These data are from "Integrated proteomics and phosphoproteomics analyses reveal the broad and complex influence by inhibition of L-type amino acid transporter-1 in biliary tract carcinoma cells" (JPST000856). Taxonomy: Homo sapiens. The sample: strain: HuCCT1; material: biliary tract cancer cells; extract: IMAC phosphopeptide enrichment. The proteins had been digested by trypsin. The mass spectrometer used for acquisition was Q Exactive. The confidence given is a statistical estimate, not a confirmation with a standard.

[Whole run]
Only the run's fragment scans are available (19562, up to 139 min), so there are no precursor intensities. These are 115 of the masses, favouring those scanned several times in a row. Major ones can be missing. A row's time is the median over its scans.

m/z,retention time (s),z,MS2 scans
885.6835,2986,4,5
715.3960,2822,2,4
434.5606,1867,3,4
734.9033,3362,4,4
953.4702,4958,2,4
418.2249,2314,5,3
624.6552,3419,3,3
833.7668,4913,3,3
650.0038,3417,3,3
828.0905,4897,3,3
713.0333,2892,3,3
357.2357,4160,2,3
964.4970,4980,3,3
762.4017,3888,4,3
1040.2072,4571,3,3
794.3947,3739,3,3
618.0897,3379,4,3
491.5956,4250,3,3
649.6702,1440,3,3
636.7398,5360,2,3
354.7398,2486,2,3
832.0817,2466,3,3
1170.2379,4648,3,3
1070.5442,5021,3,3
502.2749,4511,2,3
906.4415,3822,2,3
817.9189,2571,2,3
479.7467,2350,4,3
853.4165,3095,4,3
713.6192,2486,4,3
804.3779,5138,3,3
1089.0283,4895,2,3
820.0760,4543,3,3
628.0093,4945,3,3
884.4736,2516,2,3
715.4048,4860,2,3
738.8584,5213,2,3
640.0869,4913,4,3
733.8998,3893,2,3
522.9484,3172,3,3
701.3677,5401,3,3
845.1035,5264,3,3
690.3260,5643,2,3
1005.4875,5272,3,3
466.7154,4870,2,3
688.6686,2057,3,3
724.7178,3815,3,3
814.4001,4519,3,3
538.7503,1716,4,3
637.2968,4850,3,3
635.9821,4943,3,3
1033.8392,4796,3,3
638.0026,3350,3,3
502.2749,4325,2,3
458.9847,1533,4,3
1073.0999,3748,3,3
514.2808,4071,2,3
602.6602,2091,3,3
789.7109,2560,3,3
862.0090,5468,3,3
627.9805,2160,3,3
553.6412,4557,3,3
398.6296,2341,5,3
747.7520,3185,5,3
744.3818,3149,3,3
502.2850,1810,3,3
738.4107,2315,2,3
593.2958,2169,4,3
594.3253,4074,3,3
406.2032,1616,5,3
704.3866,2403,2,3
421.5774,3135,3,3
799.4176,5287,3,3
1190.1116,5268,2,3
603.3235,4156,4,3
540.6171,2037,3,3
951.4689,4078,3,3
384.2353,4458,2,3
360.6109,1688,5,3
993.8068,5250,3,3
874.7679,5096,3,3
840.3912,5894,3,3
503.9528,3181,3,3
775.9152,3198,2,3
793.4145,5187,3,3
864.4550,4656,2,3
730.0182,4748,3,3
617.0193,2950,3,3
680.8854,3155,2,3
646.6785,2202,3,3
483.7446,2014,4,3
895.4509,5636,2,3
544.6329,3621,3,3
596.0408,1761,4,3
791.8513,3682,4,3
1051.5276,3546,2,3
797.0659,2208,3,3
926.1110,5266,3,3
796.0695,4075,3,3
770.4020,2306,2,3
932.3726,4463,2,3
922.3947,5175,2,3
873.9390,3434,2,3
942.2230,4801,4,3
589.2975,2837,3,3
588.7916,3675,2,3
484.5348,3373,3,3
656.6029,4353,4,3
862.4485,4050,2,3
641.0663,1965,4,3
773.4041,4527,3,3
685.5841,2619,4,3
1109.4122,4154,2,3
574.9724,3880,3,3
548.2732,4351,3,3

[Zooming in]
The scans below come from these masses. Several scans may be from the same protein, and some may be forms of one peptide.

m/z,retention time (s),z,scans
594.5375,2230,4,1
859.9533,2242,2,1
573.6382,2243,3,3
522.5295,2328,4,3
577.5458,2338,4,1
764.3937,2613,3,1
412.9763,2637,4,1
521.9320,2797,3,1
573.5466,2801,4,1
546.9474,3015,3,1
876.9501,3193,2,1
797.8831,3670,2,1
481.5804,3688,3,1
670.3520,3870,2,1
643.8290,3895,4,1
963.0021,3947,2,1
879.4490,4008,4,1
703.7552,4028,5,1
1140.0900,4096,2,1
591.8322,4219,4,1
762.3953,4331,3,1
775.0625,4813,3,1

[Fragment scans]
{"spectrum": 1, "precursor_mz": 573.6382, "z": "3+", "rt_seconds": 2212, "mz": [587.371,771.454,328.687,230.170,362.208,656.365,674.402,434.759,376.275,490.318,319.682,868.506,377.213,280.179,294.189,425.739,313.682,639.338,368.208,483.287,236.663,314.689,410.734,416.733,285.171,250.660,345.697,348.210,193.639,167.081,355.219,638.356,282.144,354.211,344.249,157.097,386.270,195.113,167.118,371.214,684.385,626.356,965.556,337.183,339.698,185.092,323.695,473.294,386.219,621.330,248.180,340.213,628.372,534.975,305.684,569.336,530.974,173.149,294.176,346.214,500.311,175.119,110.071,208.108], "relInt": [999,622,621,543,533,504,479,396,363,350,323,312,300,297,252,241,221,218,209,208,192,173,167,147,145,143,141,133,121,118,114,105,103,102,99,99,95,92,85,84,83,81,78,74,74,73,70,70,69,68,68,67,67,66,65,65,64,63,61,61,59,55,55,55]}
Top candidate: (+229.16)-RNSS(+79.97)PPPSPNK(+229.16)
Confidence in the match: 0.55
Lower-ranked matches: (+229.16)-RNS(+79.97)SPPPSPNK(+229.16) (0.40)
These differ only in where the modification sits.
From: Plasma membrane calcium-transporting ATPase 1 (ATP2B1, P20020)
Interpreted peaks, taking the likeliest candidate:
ion	m/z
y1	376.28
y2	490.32
y3	587.37
y3^2	294.19
y4	674.40
y5	771.45
y6	868.51
y6^2	434.76
y7	965.56
y7^2	483.29
b1	386.27
b1^2	193.64
b2	500.31
b2^2	250.66
b3^2	294.18
y2-NH3	473.29
b3-H2O	569.34
b3-H2O^2	285.17
b4-H3PO4	656.37
b4-H3PO4^2	328.69
b5-H3PO4^2	377.21
b6-H3PO4^2	425.74
internal PS-CO	157.10
internal PS-H2O	167.08
internal PP-CO	167.12
internal PS	185.09
internal PP	195.11
internal PPS	282.14
tag ion	230.17

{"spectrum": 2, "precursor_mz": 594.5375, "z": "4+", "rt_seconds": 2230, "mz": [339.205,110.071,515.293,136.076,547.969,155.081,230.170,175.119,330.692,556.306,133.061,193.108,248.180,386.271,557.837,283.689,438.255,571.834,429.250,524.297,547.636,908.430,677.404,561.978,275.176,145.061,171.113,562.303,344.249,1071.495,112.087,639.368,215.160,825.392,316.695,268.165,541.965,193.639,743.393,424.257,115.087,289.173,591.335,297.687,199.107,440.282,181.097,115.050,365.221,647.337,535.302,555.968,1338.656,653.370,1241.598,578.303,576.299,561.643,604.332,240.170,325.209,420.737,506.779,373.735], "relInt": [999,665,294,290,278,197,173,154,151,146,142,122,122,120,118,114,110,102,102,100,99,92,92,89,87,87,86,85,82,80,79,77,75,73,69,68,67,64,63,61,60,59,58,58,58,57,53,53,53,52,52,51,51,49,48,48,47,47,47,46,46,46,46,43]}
Top candidate: no peptide assigned

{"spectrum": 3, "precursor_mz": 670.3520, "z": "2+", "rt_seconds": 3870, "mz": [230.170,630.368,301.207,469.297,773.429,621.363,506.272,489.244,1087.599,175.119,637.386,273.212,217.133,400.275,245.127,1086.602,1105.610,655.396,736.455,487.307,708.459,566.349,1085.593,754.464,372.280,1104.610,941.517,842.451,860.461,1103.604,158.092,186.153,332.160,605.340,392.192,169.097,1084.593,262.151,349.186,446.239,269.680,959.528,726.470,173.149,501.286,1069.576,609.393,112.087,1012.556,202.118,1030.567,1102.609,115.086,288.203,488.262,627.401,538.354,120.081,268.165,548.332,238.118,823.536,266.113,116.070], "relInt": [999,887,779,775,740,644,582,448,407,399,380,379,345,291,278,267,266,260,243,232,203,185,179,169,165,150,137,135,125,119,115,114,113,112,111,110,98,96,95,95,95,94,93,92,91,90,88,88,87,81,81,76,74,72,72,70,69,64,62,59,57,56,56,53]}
Top candidate: (+229.16)-AVS(+79.97)PAVPFSR
Confidence in the match: 0.99
From: Protein capicua homolog (CIC, Q96RK0)
Interpreted peaks:
ion	m/z
y1	175.12
y2	262.15
y4	506.27
y5	605.34
y7	773.43
b1	301.21
b2	400.28
y1-NH3	158.09
y2-NH3	245.13
y3-NH3	392.19
y4-H2O	488.26
y4-NH3	489.24
y8-H3PO4	842.45
y9-H3PO4	941.52
b3-H3PO4	469.30
b4-H3PO4	566.35
b5-H3PO4	637.39
b6-H3PO4	736.46
a1	273.21
a2	372.28
precursor-H3PO4^2	621.36
internal PA	169.10
internal PAV	268.17
internal PFS	332.16
imm. R-NH3	112.09
imm. F	120.08
tag ion	230.17

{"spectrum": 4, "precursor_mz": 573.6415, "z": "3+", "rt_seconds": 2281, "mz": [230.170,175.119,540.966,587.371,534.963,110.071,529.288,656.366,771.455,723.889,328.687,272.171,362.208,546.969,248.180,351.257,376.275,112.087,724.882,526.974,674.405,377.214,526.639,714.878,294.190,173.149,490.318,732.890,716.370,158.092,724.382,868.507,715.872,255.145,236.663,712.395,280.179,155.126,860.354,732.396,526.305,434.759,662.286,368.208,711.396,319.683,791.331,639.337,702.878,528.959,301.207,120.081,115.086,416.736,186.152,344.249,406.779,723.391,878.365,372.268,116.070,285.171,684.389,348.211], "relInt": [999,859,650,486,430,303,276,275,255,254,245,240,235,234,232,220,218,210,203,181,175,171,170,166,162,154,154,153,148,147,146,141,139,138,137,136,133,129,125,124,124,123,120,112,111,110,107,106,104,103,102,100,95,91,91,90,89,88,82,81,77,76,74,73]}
Top candidate: (+229.16)-RNS(+79.97)SPPPSPNK(+229.16)
Confidence in the match: 0.60
Lower-ranked matches: (+229.16)-RNSS(+79.97)PPPSPNK(+229.16) (0.30)
These differ only in where the modification sits.
From: Plasma membrane calcium-transporting ATPase 1 (ATP2B1, P20020)
Interpreted peaks, taking the likeliest candidate:
ion	m/z
y1	376.28
y2	490.32
y3	587.37
y3^2	294.19
y4	674.41
y5	771.46
y6	868.51
y6^2	434.76
b3-H3PO4^2	285.17
b4-H3PO4	656.37
b4-H3PO4^2	328.69
b5-H3PO4^2	377.21
imm. R-NH3	112.09
tag ion	230.17

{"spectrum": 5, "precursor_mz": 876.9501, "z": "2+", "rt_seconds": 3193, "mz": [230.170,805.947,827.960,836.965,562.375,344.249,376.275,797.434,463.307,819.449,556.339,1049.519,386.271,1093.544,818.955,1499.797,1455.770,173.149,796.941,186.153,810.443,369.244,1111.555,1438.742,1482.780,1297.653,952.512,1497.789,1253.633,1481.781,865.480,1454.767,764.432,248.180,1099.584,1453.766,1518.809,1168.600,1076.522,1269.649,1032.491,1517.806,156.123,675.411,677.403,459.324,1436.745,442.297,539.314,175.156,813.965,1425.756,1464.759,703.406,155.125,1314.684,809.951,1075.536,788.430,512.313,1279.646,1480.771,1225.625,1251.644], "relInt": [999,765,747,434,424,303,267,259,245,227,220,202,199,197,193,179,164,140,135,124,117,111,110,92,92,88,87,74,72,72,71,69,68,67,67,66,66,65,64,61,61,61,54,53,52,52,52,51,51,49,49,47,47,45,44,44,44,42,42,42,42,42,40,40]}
Top candidate: (+229.16)-RTS(+79.97)FSTSDVSK(+229.16)
Confidence in the match: 0.85
Lower-ranked matches: (+229.16)-RT(+79.97)SFSTSDVSK(+229.16) (0.10)
These differ only in where the modification sits.
From: Unconventional myosin-IXb (MYO9B, Q13459)
Interpreted peaks, taking the likeliest candidate:
ion	m/z
y1	376.28
y2	463.31
y3	562.38
y4	677.40
y5	764.43
y6	865.48
y7	952.51
y8	1099.58
b1	386.27
y9-H3PO4	1168.60
y10-H3PO4	1269.65
b3-H3PO4	556.34
b4-H3PO4	703.41
b8-H3PO4	1093.54
b10-H3PO4	1279.65
a2	459.32
precursor-H3PO4^2	827.96
tag ion	230.17

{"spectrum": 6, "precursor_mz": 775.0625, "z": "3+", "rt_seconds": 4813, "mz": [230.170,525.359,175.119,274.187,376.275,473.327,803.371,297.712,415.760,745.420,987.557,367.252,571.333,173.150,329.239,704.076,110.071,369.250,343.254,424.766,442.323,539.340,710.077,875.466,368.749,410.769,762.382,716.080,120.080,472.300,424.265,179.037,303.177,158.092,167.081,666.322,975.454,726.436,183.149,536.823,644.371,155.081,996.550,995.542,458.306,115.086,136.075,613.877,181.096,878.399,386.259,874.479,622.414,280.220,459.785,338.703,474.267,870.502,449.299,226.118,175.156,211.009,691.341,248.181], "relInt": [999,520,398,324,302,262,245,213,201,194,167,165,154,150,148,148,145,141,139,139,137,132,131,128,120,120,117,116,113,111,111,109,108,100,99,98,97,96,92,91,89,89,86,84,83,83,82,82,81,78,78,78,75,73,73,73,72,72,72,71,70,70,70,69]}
Top candidate: (+229.16)-K(+229.16)SSS(+79.97)LES(+79.97)LQTAVAEVR
Confidence in the match: 0.50
Lower-ranked matches: (+229.16)-K(+229.16)SS(+79.97)SLES(+79.97)LQTAVAEVR (0.25); (+229.16)-K(+229.16)S(+79.97)SSLES(+79.97)LQTAVAEVR (0.20)
These differ only in where the modification sits.
From: Partitioning defective 3 homolog B (PARD3B, Q8TEW8)
Interpreted peaks, taking the likeliest candidate:
ion	m/z
y1	175.12
y2	274.19
y4	474.27
y6	644.37
y7	745.42
y1-NH3	158.09
b4-H3PO4^2	415.76
b5-H3PO4^2	472.30
b6-H3PO4^2	536.82
tag ion	230.17

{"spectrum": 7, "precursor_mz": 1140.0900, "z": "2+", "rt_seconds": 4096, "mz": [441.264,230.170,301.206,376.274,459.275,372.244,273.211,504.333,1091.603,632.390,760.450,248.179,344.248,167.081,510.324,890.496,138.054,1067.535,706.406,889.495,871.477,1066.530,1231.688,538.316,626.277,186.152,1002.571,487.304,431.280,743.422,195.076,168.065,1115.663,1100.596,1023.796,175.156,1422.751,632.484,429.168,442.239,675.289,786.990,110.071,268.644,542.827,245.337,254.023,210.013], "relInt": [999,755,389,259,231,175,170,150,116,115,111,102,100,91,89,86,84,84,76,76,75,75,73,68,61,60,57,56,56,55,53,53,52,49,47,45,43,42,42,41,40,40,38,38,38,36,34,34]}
Top candidate: (+229.16)-AAS(+79.97)PPASASDLIEQQQK(+229.16)
Confidence in the match: 0.60
Lower-ranked matches: (+229.16)-AASPPAS(+79.97)ASDLIEQQQK(+229.16) (0.25); (+229.16)-AASPPASAS(+79.97)DLIEQQQK(+229.16) (0.10)
These differ only in where the modification sits.
From: Striatin-interacting protein 1 (STRIP1, Q5VSL9)
Interpreted peaks, taking the likeliest candidate:
ion	m/z
y1	376.27
y2	504.33
y3	632.39
y4	760.45
y5	889.50
y6	1002.57
y7	1115.66
b1	301.21
b2	372.24
y2-NH3	487.30
y4-NH3	743.42
y5-H2O	871.48
b3-H3PO4	441.26
b4-H3PO4	538.32
b6-H3PO4	706.41
b10-H3PO4	1066.53
a1	273.21
a2	344.25
tag ion	230.17
y5 13C	890.50
b10-H3PO4 13C	1067.54

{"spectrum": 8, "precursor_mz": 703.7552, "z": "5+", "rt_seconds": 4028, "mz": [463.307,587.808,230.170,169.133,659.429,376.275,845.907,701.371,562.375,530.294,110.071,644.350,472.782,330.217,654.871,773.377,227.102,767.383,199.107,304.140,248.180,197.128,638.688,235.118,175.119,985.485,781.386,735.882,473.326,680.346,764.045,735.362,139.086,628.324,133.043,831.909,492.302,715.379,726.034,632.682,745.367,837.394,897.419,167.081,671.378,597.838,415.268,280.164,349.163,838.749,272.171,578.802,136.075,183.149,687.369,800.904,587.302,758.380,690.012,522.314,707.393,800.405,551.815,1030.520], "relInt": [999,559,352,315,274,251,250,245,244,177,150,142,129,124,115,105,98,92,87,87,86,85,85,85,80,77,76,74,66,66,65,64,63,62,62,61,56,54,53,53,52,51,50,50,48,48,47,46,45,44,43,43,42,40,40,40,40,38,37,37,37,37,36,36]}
Top candidate: (+229.16)-NK(+229.16)QDDDLNC(+57.02)EPLS(+79.97)PHNITPEPVSK(+229.16)
Confidence in the match: 0.75
Lower-ranked matches: (+229.16)-NK(+229.16)QDDDLNC(+57.02)EPLSPHNIT(+79.97)PEPVSK(+229.16) (0.25)
These differ only in where the modification sits.
From: Activating transcription factor 7-interacting protein 1 (ATF7IP, Q6VMQ6)
Interpreted peaks, taking the likeliest candidate:
ion	m/z
y1	376.28
y2	463.31
y3	562.38
y4	659.43
y4^2	330.22
b3^2	415.27
b4^2	472.78
b5^2	530.29
b6^2	587.81
b7^2	644.35
b8^2	701.37
b9^2	781.39
b10^2	845.91
b6-H2O^2	578.80
b10-NH3^2	837.39
b13-H3PO4^2	985.49
internal PV-CO	169.13
internal PV	197.13
internal TP	199.11
internal EP	227.10
internal PH	235.12
internal PHN	349.16
imm. H	110.07
imm. C(cam)	133.04
tag ion	230.17

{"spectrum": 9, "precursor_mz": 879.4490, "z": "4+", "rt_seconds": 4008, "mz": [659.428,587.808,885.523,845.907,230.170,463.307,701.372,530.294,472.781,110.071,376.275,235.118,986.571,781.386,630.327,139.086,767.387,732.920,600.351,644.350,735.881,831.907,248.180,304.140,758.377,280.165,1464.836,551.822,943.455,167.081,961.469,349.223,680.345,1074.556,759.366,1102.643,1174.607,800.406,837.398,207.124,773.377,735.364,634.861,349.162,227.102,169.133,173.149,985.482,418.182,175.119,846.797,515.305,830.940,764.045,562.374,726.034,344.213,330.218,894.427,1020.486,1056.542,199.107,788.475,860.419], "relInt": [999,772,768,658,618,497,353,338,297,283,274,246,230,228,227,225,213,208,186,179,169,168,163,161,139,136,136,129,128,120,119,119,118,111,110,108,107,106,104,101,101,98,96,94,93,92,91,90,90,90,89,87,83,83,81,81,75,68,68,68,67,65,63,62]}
Top candidate: (+229.16)-NK(+229.16)QDDDLNC(+57.02)EPLS(+79.97)PHNITPEPVSK(+229.16)
Confidence in the match: 0.90
From: Activating transcription factor 7-interacting protein 1 (ATF7IP, Q6VMQ6)
Interpreted peaks:
ion	m/z
y1	376.28
y2	463.31
y3	562.37
y4	659.43
y4^2	330.22
y5	788.48
y6	885.52
y7	986.57
b1	344.21
b4^2	472.78
b5^2	530.29
b6	1174.61
b6^2	587.81
b7^2	644.35
b8^2	701.37
b9^2	781.39
b10^2	845.91
b11^2	894.43
b10-NH3^2	837.40
b13-H3PO4^2	985.48
internal TP	199.11
internal PH-CO	207.12
internal EP	227.10
internal PH	235.12
internal PHN	349.16
imm. H	110.07
tag ion	230.17

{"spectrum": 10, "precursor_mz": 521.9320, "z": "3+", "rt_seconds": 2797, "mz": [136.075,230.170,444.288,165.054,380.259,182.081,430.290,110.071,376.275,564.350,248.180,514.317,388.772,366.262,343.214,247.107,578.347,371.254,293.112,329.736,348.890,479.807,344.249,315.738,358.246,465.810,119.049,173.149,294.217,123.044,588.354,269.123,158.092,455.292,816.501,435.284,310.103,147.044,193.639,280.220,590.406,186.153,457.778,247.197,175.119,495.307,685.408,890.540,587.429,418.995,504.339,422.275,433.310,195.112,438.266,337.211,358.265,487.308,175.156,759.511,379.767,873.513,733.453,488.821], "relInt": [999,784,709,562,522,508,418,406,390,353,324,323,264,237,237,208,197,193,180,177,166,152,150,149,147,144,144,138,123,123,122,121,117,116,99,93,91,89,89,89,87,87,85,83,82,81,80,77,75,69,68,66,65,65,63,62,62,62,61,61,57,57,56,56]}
Top candidate: (+229.16)-K(+229.16)ATQAS(+79.97)QEY
Confidence in the match: 0.99
From: Histone H2AX (H2AX, P16104)
Interpreted peaks:
ion	m/z
y1	182.08
b1	587.43
b1^2	294.22
b2^2	329.74
b3	759.51
b3^2	380.26
b4^2	444.29
b5^2	479.81
y2-H2O	293.11
b3-H2O^2	371.25
b4-H2O^2	435.28
b6-H3PO4^2	514.32
b7-H3PO4^2	578.35
imm. Y	136.08
tag ion	230.17

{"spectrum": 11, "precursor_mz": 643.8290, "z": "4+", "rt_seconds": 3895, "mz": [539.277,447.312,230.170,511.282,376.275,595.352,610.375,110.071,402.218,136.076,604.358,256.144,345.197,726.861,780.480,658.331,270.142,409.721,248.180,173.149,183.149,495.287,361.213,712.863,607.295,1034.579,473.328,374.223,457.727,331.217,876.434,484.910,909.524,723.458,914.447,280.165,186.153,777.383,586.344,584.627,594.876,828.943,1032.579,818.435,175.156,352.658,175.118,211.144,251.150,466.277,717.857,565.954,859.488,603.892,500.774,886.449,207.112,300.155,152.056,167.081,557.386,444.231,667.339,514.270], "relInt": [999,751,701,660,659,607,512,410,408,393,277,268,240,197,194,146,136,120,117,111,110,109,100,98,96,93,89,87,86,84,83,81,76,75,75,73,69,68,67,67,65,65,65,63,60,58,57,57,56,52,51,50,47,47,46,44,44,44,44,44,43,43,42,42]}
Top candidate: (+229.16)-DGHPLS(+79.97)PERDHLEGLYAK(+229.16)
Confidence in the match: 0.99
From: Partitioning defective 3 homolog B (PARD3B, Q8TEW8)
Interpreted peaks:
ion	m/z
y1	376.28
y2	447.31
y3	610.38
y4	723.46
y5	780.48
y6	909.52
y12^2	828.94
b1	345.20
b2	402.22
b3	539.28
b3^2	270.14
b6-H3PO4	818.44
b6-H3PO4^2	409.72
b10-H3PO4^2	658.33
b11-H3PO4^2	726.86
b14-H3PO4^2	876.43
a2	374.22
a3	511.28
internal PL-CO	183.15
internal PL	211.14
internal HL	251.15
internal LEG	300.16
imm. H	110.07
imm. Y	136.08
tag ion	230.17

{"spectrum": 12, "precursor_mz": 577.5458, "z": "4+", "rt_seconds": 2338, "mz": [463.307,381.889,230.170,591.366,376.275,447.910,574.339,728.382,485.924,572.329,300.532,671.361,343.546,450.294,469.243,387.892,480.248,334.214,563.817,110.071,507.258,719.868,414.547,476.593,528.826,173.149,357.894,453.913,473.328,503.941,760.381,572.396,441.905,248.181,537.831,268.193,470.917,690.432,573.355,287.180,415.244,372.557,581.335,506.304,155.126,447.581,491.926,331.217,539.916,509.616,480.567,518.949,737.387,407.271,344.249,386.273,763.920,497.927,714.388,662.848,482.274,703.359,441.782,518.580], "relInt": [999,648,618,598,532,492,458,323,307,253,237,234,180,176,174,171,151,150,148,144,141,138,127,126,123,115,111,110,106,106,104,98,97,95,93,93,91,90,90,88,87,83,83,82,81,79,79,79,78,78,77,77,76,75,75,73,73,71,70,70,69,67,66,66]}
Top candidate: (+229.16)-RSK(+229.16)S(+79.97)EDM(+15.99)DNVQSK(+229.16)
Confidence in the match: 0.70
Lower-ranked matches: (+229.16)-RS(+79.97)K(+229.16)SEDM(+15.99)DNVQSK(+229.16) (0.30)
These differ only in where the modification sits.
From: Activating transcription factor 7-interacting protein 1 (ATF7IP, Q6VMQ6)
Interpreted peaks, taking the likeliest candidate:
ion	m/z
y1	376.28
y2	463.31
y3	591.37
y4	690.43
b1	386.27
b6^3	414.55
b9^3	539.92
y3-H2O	573.36
y3-NH3	574.34
y3-H2O^2	287.18
b3-NH3^2	407.27
b4-H3PO4^2	450.29
b6-H3PO4^2	572.33
b8-H3PO4^2	703.36
b9-H3PO4^2	760.38
tag ion	230.17

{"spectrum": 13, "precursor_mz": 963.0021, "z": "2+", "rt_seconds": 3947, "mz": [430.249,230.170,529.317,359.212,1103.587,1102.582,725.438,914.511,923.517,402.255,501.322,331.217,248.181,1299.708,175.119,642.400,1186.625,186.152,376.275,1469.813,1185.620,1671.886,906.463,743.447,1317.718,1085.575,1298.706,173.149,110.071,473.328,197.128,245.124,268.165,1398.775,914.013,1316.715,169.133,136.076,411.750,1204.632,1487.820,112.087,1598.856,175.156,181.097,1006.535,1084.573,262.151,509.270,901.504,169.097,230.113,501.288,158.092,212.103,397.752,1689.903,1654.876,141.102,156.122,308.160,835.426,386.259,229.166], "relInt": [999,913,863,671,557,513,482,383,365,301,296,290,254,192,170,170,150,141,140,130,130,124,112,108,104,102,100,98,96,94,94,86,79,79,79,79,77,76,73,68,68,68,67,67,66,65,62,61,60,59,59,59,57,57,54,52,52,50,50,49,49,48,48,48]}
Top candidate: (+229.16)-EAVIT(+79.97)PVASATQSVSR
Confidence in the match: 0.99
From: Retinoblastoma-like protein 1 (RBL1, P28749)
Interpreted peaks:
ion	m/z
y1	175.12
y2	262.15
y8	835.43
y9	906.46
y11	1102.58
b1	359.21
b2	430.25
b3	529.32
b4	642.40
y1-NH3	158.09
y2-NH3	245.12
y11-H2O	1084.57
y12-H3PO4	1185.62
y13-H3PO4	1298.71
b5-H3PO4	725.44
a1	331.22
a2	402.26
a3	501.32
precursor-H3PO4^2	914.01
internal PV-CO	169.13
internal PV	197.13
internal TQ-H2O	212.10
internal TQ	230.11
internal PVA	268.17
imm. R-NH3	112.09
tag ion	230.17
y11 13C	1103.59
y12-H3PO4 13C	1186.63

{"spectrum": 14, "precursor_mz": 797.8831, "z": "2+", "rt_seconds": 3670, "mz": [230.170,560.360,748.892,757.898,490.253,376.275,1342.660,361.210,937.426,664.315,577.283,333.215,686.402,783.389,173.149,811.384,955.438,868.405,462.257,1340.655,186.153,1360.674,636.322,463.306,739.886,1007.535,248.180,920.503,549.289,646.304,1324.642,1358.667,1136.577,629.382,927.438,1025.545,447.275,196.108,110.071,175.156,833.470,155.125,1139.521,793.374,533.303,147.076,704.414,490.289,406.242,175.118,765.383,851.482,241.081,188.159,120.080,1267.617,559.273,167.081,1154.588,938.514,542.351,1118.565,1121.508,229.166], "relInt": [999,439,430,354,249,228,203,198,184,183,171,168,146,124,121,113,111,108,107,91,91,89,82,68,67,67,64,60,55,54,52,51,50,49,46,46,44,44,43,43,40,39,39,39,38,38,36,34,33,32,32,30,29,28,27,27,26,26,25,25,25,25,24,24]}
Top candidate: (+229.16)-MESSFGS(+79.97)PSK(+229.16)
Confidence in the match: 0.99
From: Activating transcription factor 7-interacting protein 1 (ATF7IP, Q6VMQ6)
Interpreted peaks:
ion	m/z
y1	376.28
y2	463.31
y3	560.36
b1	361.21
b2	490.25
b3	577.28
b4	664.32
b5	811.38
b6	868.41
y3-H2O	542.35
y4-H3PO4	629.38
y5-H3PO4	686.40
y6-H3PO4	833.47
y7-H3PO4	920.50
y8-H3PO4	1007.54
y9-H3PO4	1136.58
b3-H2O	559.27
b4-H2O	646.30
b5-H2O	793.37
b7-H3PO4	937.43
b9-H3PO4	1121.51
a1	333.22
a2	462.26
a3	549.29
a4	636.32
a5	783.39
precursor-H3PO4^2	748.89
imm. F	120.08
tag ion	230.17

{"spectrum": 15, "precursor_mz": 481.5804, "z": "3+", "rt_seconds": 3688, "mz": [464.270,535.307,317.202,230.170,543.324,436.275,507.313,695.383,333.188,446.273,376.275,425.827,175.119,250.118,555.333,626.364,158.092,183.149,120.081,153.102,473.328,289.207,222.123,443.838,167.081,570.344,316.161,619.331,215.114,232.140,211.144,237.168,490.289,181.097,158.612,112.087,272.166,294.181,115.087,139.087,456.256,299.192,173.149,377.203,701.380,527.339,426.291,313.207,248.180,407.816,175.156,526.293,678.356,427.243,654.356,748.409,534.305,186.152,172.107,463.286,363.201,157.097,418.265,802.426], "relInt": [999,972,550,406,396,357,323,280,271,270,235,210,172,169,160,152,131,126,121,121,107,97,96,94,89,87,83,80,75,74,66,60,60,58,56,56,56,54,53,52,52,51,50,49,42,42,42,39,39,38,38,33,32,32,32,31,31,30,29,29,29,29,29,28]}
Top candidate: (+229.16)-SFAPST(+79.97)PLTGR
Confidence in the match: 0.85
Lower-ranked matches: (+229.16)-SFAPS(+79.97)TPLTGR (0.10)
These differ only in where the modification sits.
From: Retinoblastoma-like protein 1 (RBL1, P28749)
Interpreted peaks, taking the likeliest candidate:
ion	m/z
y1	175.12
y2	232.14
y3	333.19
y4	446.27
y5	543.32
y5^2	272.17
b1	317.20
b2	464.27
b3	535.31
y1-NH3	158.09
y2-NH3	215.11
y3-NH3	316.16
y5-NH3	526.29
y6-H3PO4	626.36
b5-H2O	701.38
b6-H3PO4	802.43
a1	289.21
a2	436.28
a3	507.31
internal PL-CO	183.15
internal PL	211.14
imm. R-NH3	112.09
imm. F	120.08
tag ion	230.17

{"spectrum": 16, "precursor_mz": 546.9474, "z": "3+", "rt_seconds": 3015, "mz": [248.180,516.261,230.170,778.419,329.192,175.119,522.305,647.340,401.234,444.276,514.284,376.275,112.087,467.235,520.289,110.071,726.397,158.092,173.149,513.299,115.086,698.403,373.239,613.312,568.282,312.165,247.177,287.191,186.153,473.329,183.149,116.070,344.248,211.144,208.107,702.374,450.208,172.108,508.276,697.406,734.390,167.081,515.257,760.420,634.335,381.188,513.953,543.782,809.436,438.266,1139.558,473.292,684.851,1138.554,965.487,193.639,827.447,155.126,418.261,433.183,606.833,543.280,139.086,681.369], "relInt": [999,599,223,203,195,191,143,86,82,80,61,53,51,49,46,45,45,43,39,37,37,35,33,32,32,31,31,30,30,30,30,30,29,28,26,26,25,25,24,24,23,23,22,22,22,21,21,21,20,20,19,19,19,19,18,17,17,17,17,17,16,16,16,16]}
Top candidate: no reliable match

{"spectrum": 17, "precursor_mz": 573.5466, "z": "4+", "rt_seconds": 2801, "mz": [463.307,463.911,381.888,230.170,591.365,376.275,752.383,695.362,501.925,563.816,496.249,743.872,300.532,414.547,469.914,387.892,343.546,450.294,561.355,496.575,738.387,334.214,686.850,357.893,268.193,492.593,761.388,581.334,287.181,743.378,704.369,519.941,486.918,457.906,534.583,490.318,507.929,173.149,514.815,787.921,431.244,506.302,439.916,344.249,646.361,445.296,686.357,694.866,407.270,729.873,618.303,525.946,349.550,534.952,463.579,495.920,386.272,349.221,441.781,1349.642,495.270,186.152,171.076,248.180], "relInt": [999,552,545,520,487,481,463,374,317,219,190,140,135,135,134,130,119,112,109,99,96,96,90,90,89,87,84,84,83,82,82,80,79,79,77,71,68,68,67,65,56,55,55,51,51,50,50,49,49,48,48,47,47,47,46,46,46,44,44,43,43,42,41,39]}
Top candidate: (+229.16)-RSK(+229.16)S(+79.97)EDMDNVQSK(+229.16)
Confidence in the match: 0.55
Lower-ranked matches: (+229.16)-RS(+79.97)K(+229.16)SEDMDNVQSK(+229.16) (0.45)
These differ only in where the modification sits.
From: Activating transcription factor 7-interacting protein 1 (ATF7IP, Q6VMQ6)
Interpreted peaks, taking the likeliest candidate:
ion	m/z
y1	376.28
y2	463.31
y3	591.37
b1	386.27
b6^3	414.55
b8^3	496.58
b9^3	534.58
y2-H2O	445.30
y3-H2O^2	287.18
b3-NH3^2	407.27
b4-H3PO4^2	450.29
b5-H3PO4^2	514.82
b8-H3PO4^2	695.36
b9-H3PO4^2	752.38
tag ion	230.17

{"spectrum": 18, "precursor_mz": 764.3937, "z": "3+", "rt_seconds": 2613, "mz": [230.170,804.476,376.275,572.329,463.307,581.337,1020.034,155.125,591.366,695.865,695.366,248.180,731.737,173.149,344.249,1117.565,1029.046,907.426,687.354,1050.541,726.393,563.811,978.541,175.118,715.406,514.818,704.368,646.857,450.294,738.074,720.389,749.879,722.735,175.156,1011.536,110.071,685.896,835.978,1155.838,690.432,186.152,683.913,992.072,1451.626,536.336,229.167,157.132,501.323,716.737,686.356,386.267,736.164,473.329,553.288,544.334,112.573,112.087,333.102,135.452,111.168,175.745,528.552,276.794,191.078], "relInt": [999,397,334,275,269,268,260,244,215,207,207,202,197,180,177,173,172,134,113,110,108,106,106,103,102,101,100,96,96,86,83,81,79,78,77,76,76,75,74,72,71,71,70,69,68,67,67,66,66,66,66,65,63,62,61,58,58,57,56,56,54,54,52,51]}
Top candidate: (+229.16)-RSK(+229.16)S(+79.97)EDMDNVQSK(+229.16)
Confidence in the match: 0.50
Lower-ranked matches: (+229.16)-RS(+79.97)K(+229.16)SEDMDNVQSK(+229.16) (0.45)
These differ only in where the modification sits.
From: Activating transcription factor 7-interacting protein 1 (ATF7IP, Q6VMQ6)
Interpreted peaks, taking the likeliest candidate:
ion	m/z
y1	376.28
y2	463.31
y3	591.37
y4	690.43
y5	804.48
y7	1050.54
b1	386.27
b4-H3PO4^2	450.29
b5-H3PO4^2	514.82
b6-H3PO4^2	572.33
b8-H3PO4^2	695.37
precursor-H3PO4^3	731.74
imm. R-NH3	112.09
tag ion	230.17
b8-H3PO4^2 13C	695.87

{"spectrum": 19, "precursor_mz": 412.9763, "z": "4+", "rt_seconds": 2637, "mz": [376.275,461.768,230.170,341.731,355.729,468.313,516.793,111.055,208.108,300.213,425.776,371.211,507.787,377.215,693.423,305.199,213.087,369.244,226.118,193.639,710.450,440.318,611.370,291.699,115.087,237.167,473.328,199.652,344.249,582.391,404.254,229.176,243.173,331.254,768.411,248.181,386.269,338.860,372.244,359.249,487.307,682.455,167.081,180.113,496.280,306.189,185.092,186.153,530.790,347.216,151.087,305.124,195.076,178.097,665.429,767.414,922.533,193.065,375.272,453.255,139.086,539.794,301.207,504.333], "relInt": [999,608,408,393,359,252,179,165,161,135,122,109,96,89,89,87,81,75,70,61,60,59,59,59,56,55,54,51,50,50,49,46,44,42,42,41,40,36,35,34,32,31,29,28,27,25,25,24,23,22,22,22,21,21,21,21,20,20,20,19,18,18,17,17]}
Top candidate: unassigned

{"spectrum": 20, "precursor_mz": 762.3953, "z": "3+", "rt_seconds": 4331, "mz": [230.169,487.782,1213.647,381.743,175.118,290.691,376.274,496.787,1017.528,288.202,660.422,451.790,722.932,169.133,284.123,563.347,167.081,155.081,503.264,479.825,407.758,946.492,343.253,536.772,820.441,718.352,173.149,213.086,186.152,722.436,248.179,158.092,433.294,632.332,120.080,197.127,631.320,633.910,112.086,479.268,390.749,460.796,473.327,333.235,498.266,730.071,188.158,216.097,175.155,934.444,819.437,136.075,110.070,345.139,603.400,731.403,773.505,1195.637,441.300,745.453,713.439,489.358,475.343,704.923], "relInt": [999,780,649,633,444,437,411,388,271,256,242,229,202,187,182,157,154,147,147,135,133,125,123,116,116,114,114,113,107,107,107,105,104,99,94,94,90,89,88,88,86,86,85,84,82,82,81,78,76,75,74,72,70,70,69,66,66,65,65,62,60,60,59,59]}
Top candidate: (+229.16)-SADAGSFS(+79.97)PTPGQIGGAVK(+229.16)
Confidence in the match: 0.70
Lower-ranked matches: (+229.16)-SADAGSFSPT(+79.97)PGQIGGAVK(+229.16) (0.20)
These differ only in where the modification sits.
From: Phosphatidylinositol 4-phosphate 3-kinase C2 domain-containing subunit alpha (PIK3C2A, O00443)
Interpreted peaks, taking the likeliest candidate:
ion	m/z
y1	376.27
y2	475.34
y4	603.40
y5	660.42
y6	773.51
b3	503.26
b5	631.32
b6	718.35
b8-H3PO4	934.44
imm. F	120.08
tag ion	230.17

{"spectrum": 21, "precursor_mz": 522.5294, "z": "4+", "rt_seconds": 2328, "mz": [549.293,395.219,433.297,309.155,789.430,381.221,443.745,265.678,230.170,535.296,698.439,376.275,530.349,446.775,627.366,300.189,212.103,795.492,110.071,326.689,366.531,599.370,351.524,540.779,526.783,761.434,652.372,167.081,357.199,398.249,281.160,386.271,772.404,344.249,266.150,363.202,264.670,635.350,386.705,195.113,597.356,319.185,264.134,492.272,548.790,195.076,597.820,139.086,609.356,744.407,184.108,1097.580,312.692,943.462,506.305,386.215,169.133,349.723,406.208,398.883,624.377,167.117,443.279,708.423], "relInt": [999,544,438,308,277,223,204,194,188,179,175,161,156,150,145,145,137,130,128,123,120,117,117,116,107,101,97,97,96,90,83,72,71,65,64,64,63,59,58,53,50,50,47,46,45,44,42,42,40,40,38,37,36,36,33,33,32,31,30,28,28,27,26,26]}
Top candidate: (+229.16)-RHEHPPNPPVS(+79.97)PGK(+229.16)
Confidence in the match: 0.99
From: Activating transcription factor 7-interacting protein 1 (ATF7IP, Q6VMQ6)
Interpreted peaks:
ion	m/z
y1	376.28
y2	433.30
y3	530.35
y3^2	265.68
b1	386.27
b3	652.37
b3^2	326.69
b4	789.43
b4^2	395.22
b5^2	443.75
b6^2	492.27
b7	1097.58
b7^2	549.29
b7^3	366.53
b8^2	597.82
b8^3	398.88
y4-H3PO4	599.37
y4-H3PO4^2	300.19
y5-H3PO4	698.44
y5-H3PO4^2	349.72
y6-H3PO4	795.49
y6-H3PO4^2	398.25
y7-H3PO4^2	446.78
b2-NH3	506.31
b3-NH3	635.35
b4-NH3	772.40
b4-H2O^2	386.22
b4-NH3^2	386.71
b7-NH3^2	540.78
a3	624.38
a4	761.43
internal PP-CO	167.12
internal PN-CO	184.11
internal PP	195.11
internal PN	212.10
internal PPN	309.16
internal PPNP	406.21
imm. H	110.07
tag ion	230.17

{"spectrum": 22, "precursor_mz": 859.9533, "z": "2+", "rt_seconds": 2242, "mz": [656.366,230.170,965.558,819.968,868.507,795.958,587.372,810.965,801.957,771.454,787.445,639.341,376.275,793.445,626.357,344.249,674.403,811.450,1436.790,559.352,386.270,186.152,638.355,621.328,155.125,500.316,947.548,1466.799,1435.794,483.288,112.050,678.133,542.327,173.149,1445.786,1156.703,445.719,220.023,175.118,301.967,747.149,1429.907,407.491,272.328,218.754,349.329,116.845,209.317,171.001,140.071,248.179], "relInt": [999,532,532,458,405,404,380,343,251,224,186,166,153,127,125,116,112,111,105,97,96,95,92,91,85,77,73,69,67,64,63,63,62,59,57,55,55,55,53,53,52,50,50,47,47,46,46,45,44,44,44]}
Top candidate: (+229.16)-RNSS(+79.97)PPPSPNK(+229.16)
Confidence in the match: 0.95
From: Plasma membrane calcium-transporting ATPase 1 (ATP2B1, P20020)
Interpreted peaks:
ion	m/z
y1	376.28
y3	587.37
y4	674.40
y5	771.45
y6	868.51
y7	965.56
y7^2	483.29
b1	386.27
b2	500.32
y7-H2O	947.55
b4-H3PO4	656.37
a3	559.35
precursor-H3PO4^2	810.97
tag ion	230.17

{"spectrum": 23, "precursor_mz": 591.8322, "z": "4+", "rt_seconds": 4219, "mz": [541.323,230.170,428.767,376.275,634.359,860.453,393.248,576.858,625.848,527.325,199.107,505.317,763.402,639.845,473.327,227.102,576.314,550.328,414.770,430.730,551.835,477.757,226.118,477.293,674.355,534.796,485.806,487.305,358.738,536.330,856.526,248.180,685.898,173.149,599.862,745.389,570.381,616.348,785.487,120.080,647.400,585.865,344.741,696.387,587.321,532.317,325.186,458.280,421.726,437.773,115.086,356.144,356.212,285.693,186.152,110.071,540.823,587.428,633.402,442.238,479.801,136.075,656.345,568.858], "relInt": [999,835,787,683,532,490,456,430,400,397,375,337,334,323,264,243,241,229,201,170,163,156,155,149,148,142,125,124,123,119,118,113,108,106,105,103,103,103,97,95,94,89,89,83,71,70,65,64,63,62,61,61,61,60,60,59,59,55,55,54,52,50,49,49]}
Top candidate: (+229.16)-K(+229.16)ES(+79.97)APQVLLPEEEK(+229.16)
Confidence in the match: 0.99
From: Isoform 1 of Rho guanine nucleotide exchange factor 7 (ARHGEF7, Q14155-1) (or a close relative)
Interpreted peaks:
ion	m/z
y1	376.28
y2	505.32
y3	634.36
y4	763.40
y5	860.45
y5^2	430.73
b1	587.43
b2^2	358.74
b3^2	442.24
b4^2	477.76
b7^2	639.85
b8^2	696.39
y2-H2O	487.31
y3-H2O	616.35
y4-H2O	745.39
y5-H2O^2	421.73
b3-H3PO4	785.49
b3-H3PO4^2	393.25
b4-H3PO4	856.53
b4-H3PO4^2	428.77
b5-H3PO4^2	477.29
b6-H3PO4^2	541.32
b8-H3PO4^2	647.40
precursor-H2O^4	587.32
internal PE-CO	199.11
internal PQ	226.12
internal PE	227.10
internal PQV	325.19
internal PEE	356.14
tag ion	230.17

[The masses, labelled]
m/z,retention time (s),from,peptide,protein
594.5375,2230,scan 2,unknown,-
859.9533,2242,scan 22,(+229.16)-RNSS(+79.97)PPPSPNK(+229.16),ATP2B1
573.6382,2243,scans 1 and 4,(+229.16)-RNS(+79.97)SPPPSPNK(+229.16) (site uncertain),ATP2B1
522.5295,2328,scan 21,(+229.16)-RHEHPPNPPVS(+79.97)PGK(+229.16),ATF7IP
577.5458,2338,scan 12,(+229.16)-RSK(+229.16)S(+79.97)EDM(+15.99)DNVQSK(+229.16) (site uncertain),ATF7IP
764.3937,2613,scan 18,(+229.16)-RSK(+229.16)S(+79.97)EDMDNVQSK(+229.16) (site uncertain),ATF7IP
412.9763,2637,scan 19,unknown,-
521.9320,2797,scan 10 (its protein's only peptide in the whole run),(+229.16)-K(+229.16)ATQAS(+79.97)QEY,H2AX (rests on one peptide)
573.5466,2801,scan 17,(+229.16)-RSK(+229.16)S(+79.97)EDMDNVQSK(+229.16) (site uncertain),ATF7IP
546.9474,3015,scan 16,unknown,-
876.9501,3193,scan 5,(+229.16)-RTS(+79.97)FSTSDVSK(+229.16) (site uncertain),MYO9B
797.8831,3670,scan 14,(+229.16)-MESSFGS(+79.97)PSK(+229.16),ATF7IP
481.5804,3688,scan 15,(+229.16)-SFAPST(+79.97)PLTGR (site uncertain),RBL1
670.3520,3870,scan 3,(+229.16)-AVS(+79.97)PAVPFSR,CIC
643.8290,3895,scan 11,(+229.16)-DGHPLS(+79.97)PERDHLEGLYAK(+229.16),PARD3B
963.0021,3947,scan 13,(+229.16)-EAVIT(+79.97)PVASATQSVSR,RBL1
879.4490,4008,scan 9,(+229.16)-NK(+229.16)QDDDLNC(+57.02)EPLS(+79.97)PHNITPEPVSK(+229.16),ATF7IP
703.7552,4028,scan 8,(+229.16)-NK(+229.16)QDDDLNC(+57.02)EPLS(+79.97)PHNITPEPVSK(+229.16) (site uncertain),ATF7IP
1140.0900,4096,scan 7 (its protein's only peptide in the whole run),(+229.16)-AAS(+79.97)PPASASDLIEQQQK(+229.16) (site uncertain),STRIP1 (rests on one peptide)
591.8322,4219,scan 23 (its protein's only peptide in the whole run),(+229.16)-K(+229.16)ES(+79.97)APQVLLPEEEK(+229.16),ARHGEF7 (or a close relative) (rests on one peptide)
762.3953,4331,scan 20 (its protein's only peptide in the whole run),(+229.16)-SADAGSFS(+79.97)PTPGQIGGAVK(+229.16) (site uncertain),PIK3C2A (rests on one peptide)
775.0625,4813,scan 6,(+229.16)-K(+229.16)SSS(+79.97)LES(+79.97)LQTAVAEVR (site uncertain),PARD3B

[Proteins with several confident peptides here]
- Scans 6 and 11: 2 peptides of Partitioning defective 3 homolog B (PARD3B, Q8TEW8). These scans cover residues 743-758 and 985-1002 of its 1205 residues.
- Scans 8, 9, 12, 14, 17, 18 and 21: 4 peptides of Activating transcription factor 7-interacting protein 1 (ATF7IP, Q6VMQ6). These scans cover residues 101-124, 471-480, 556-568 and 663-676 of its 1270 residues.
- Scans 13 and 15: 2 peptides of Retinoblastoma-like protein 1 (RBL1, P28749). These scans cover residues 364-374 and 381-396 of its 1068 residues.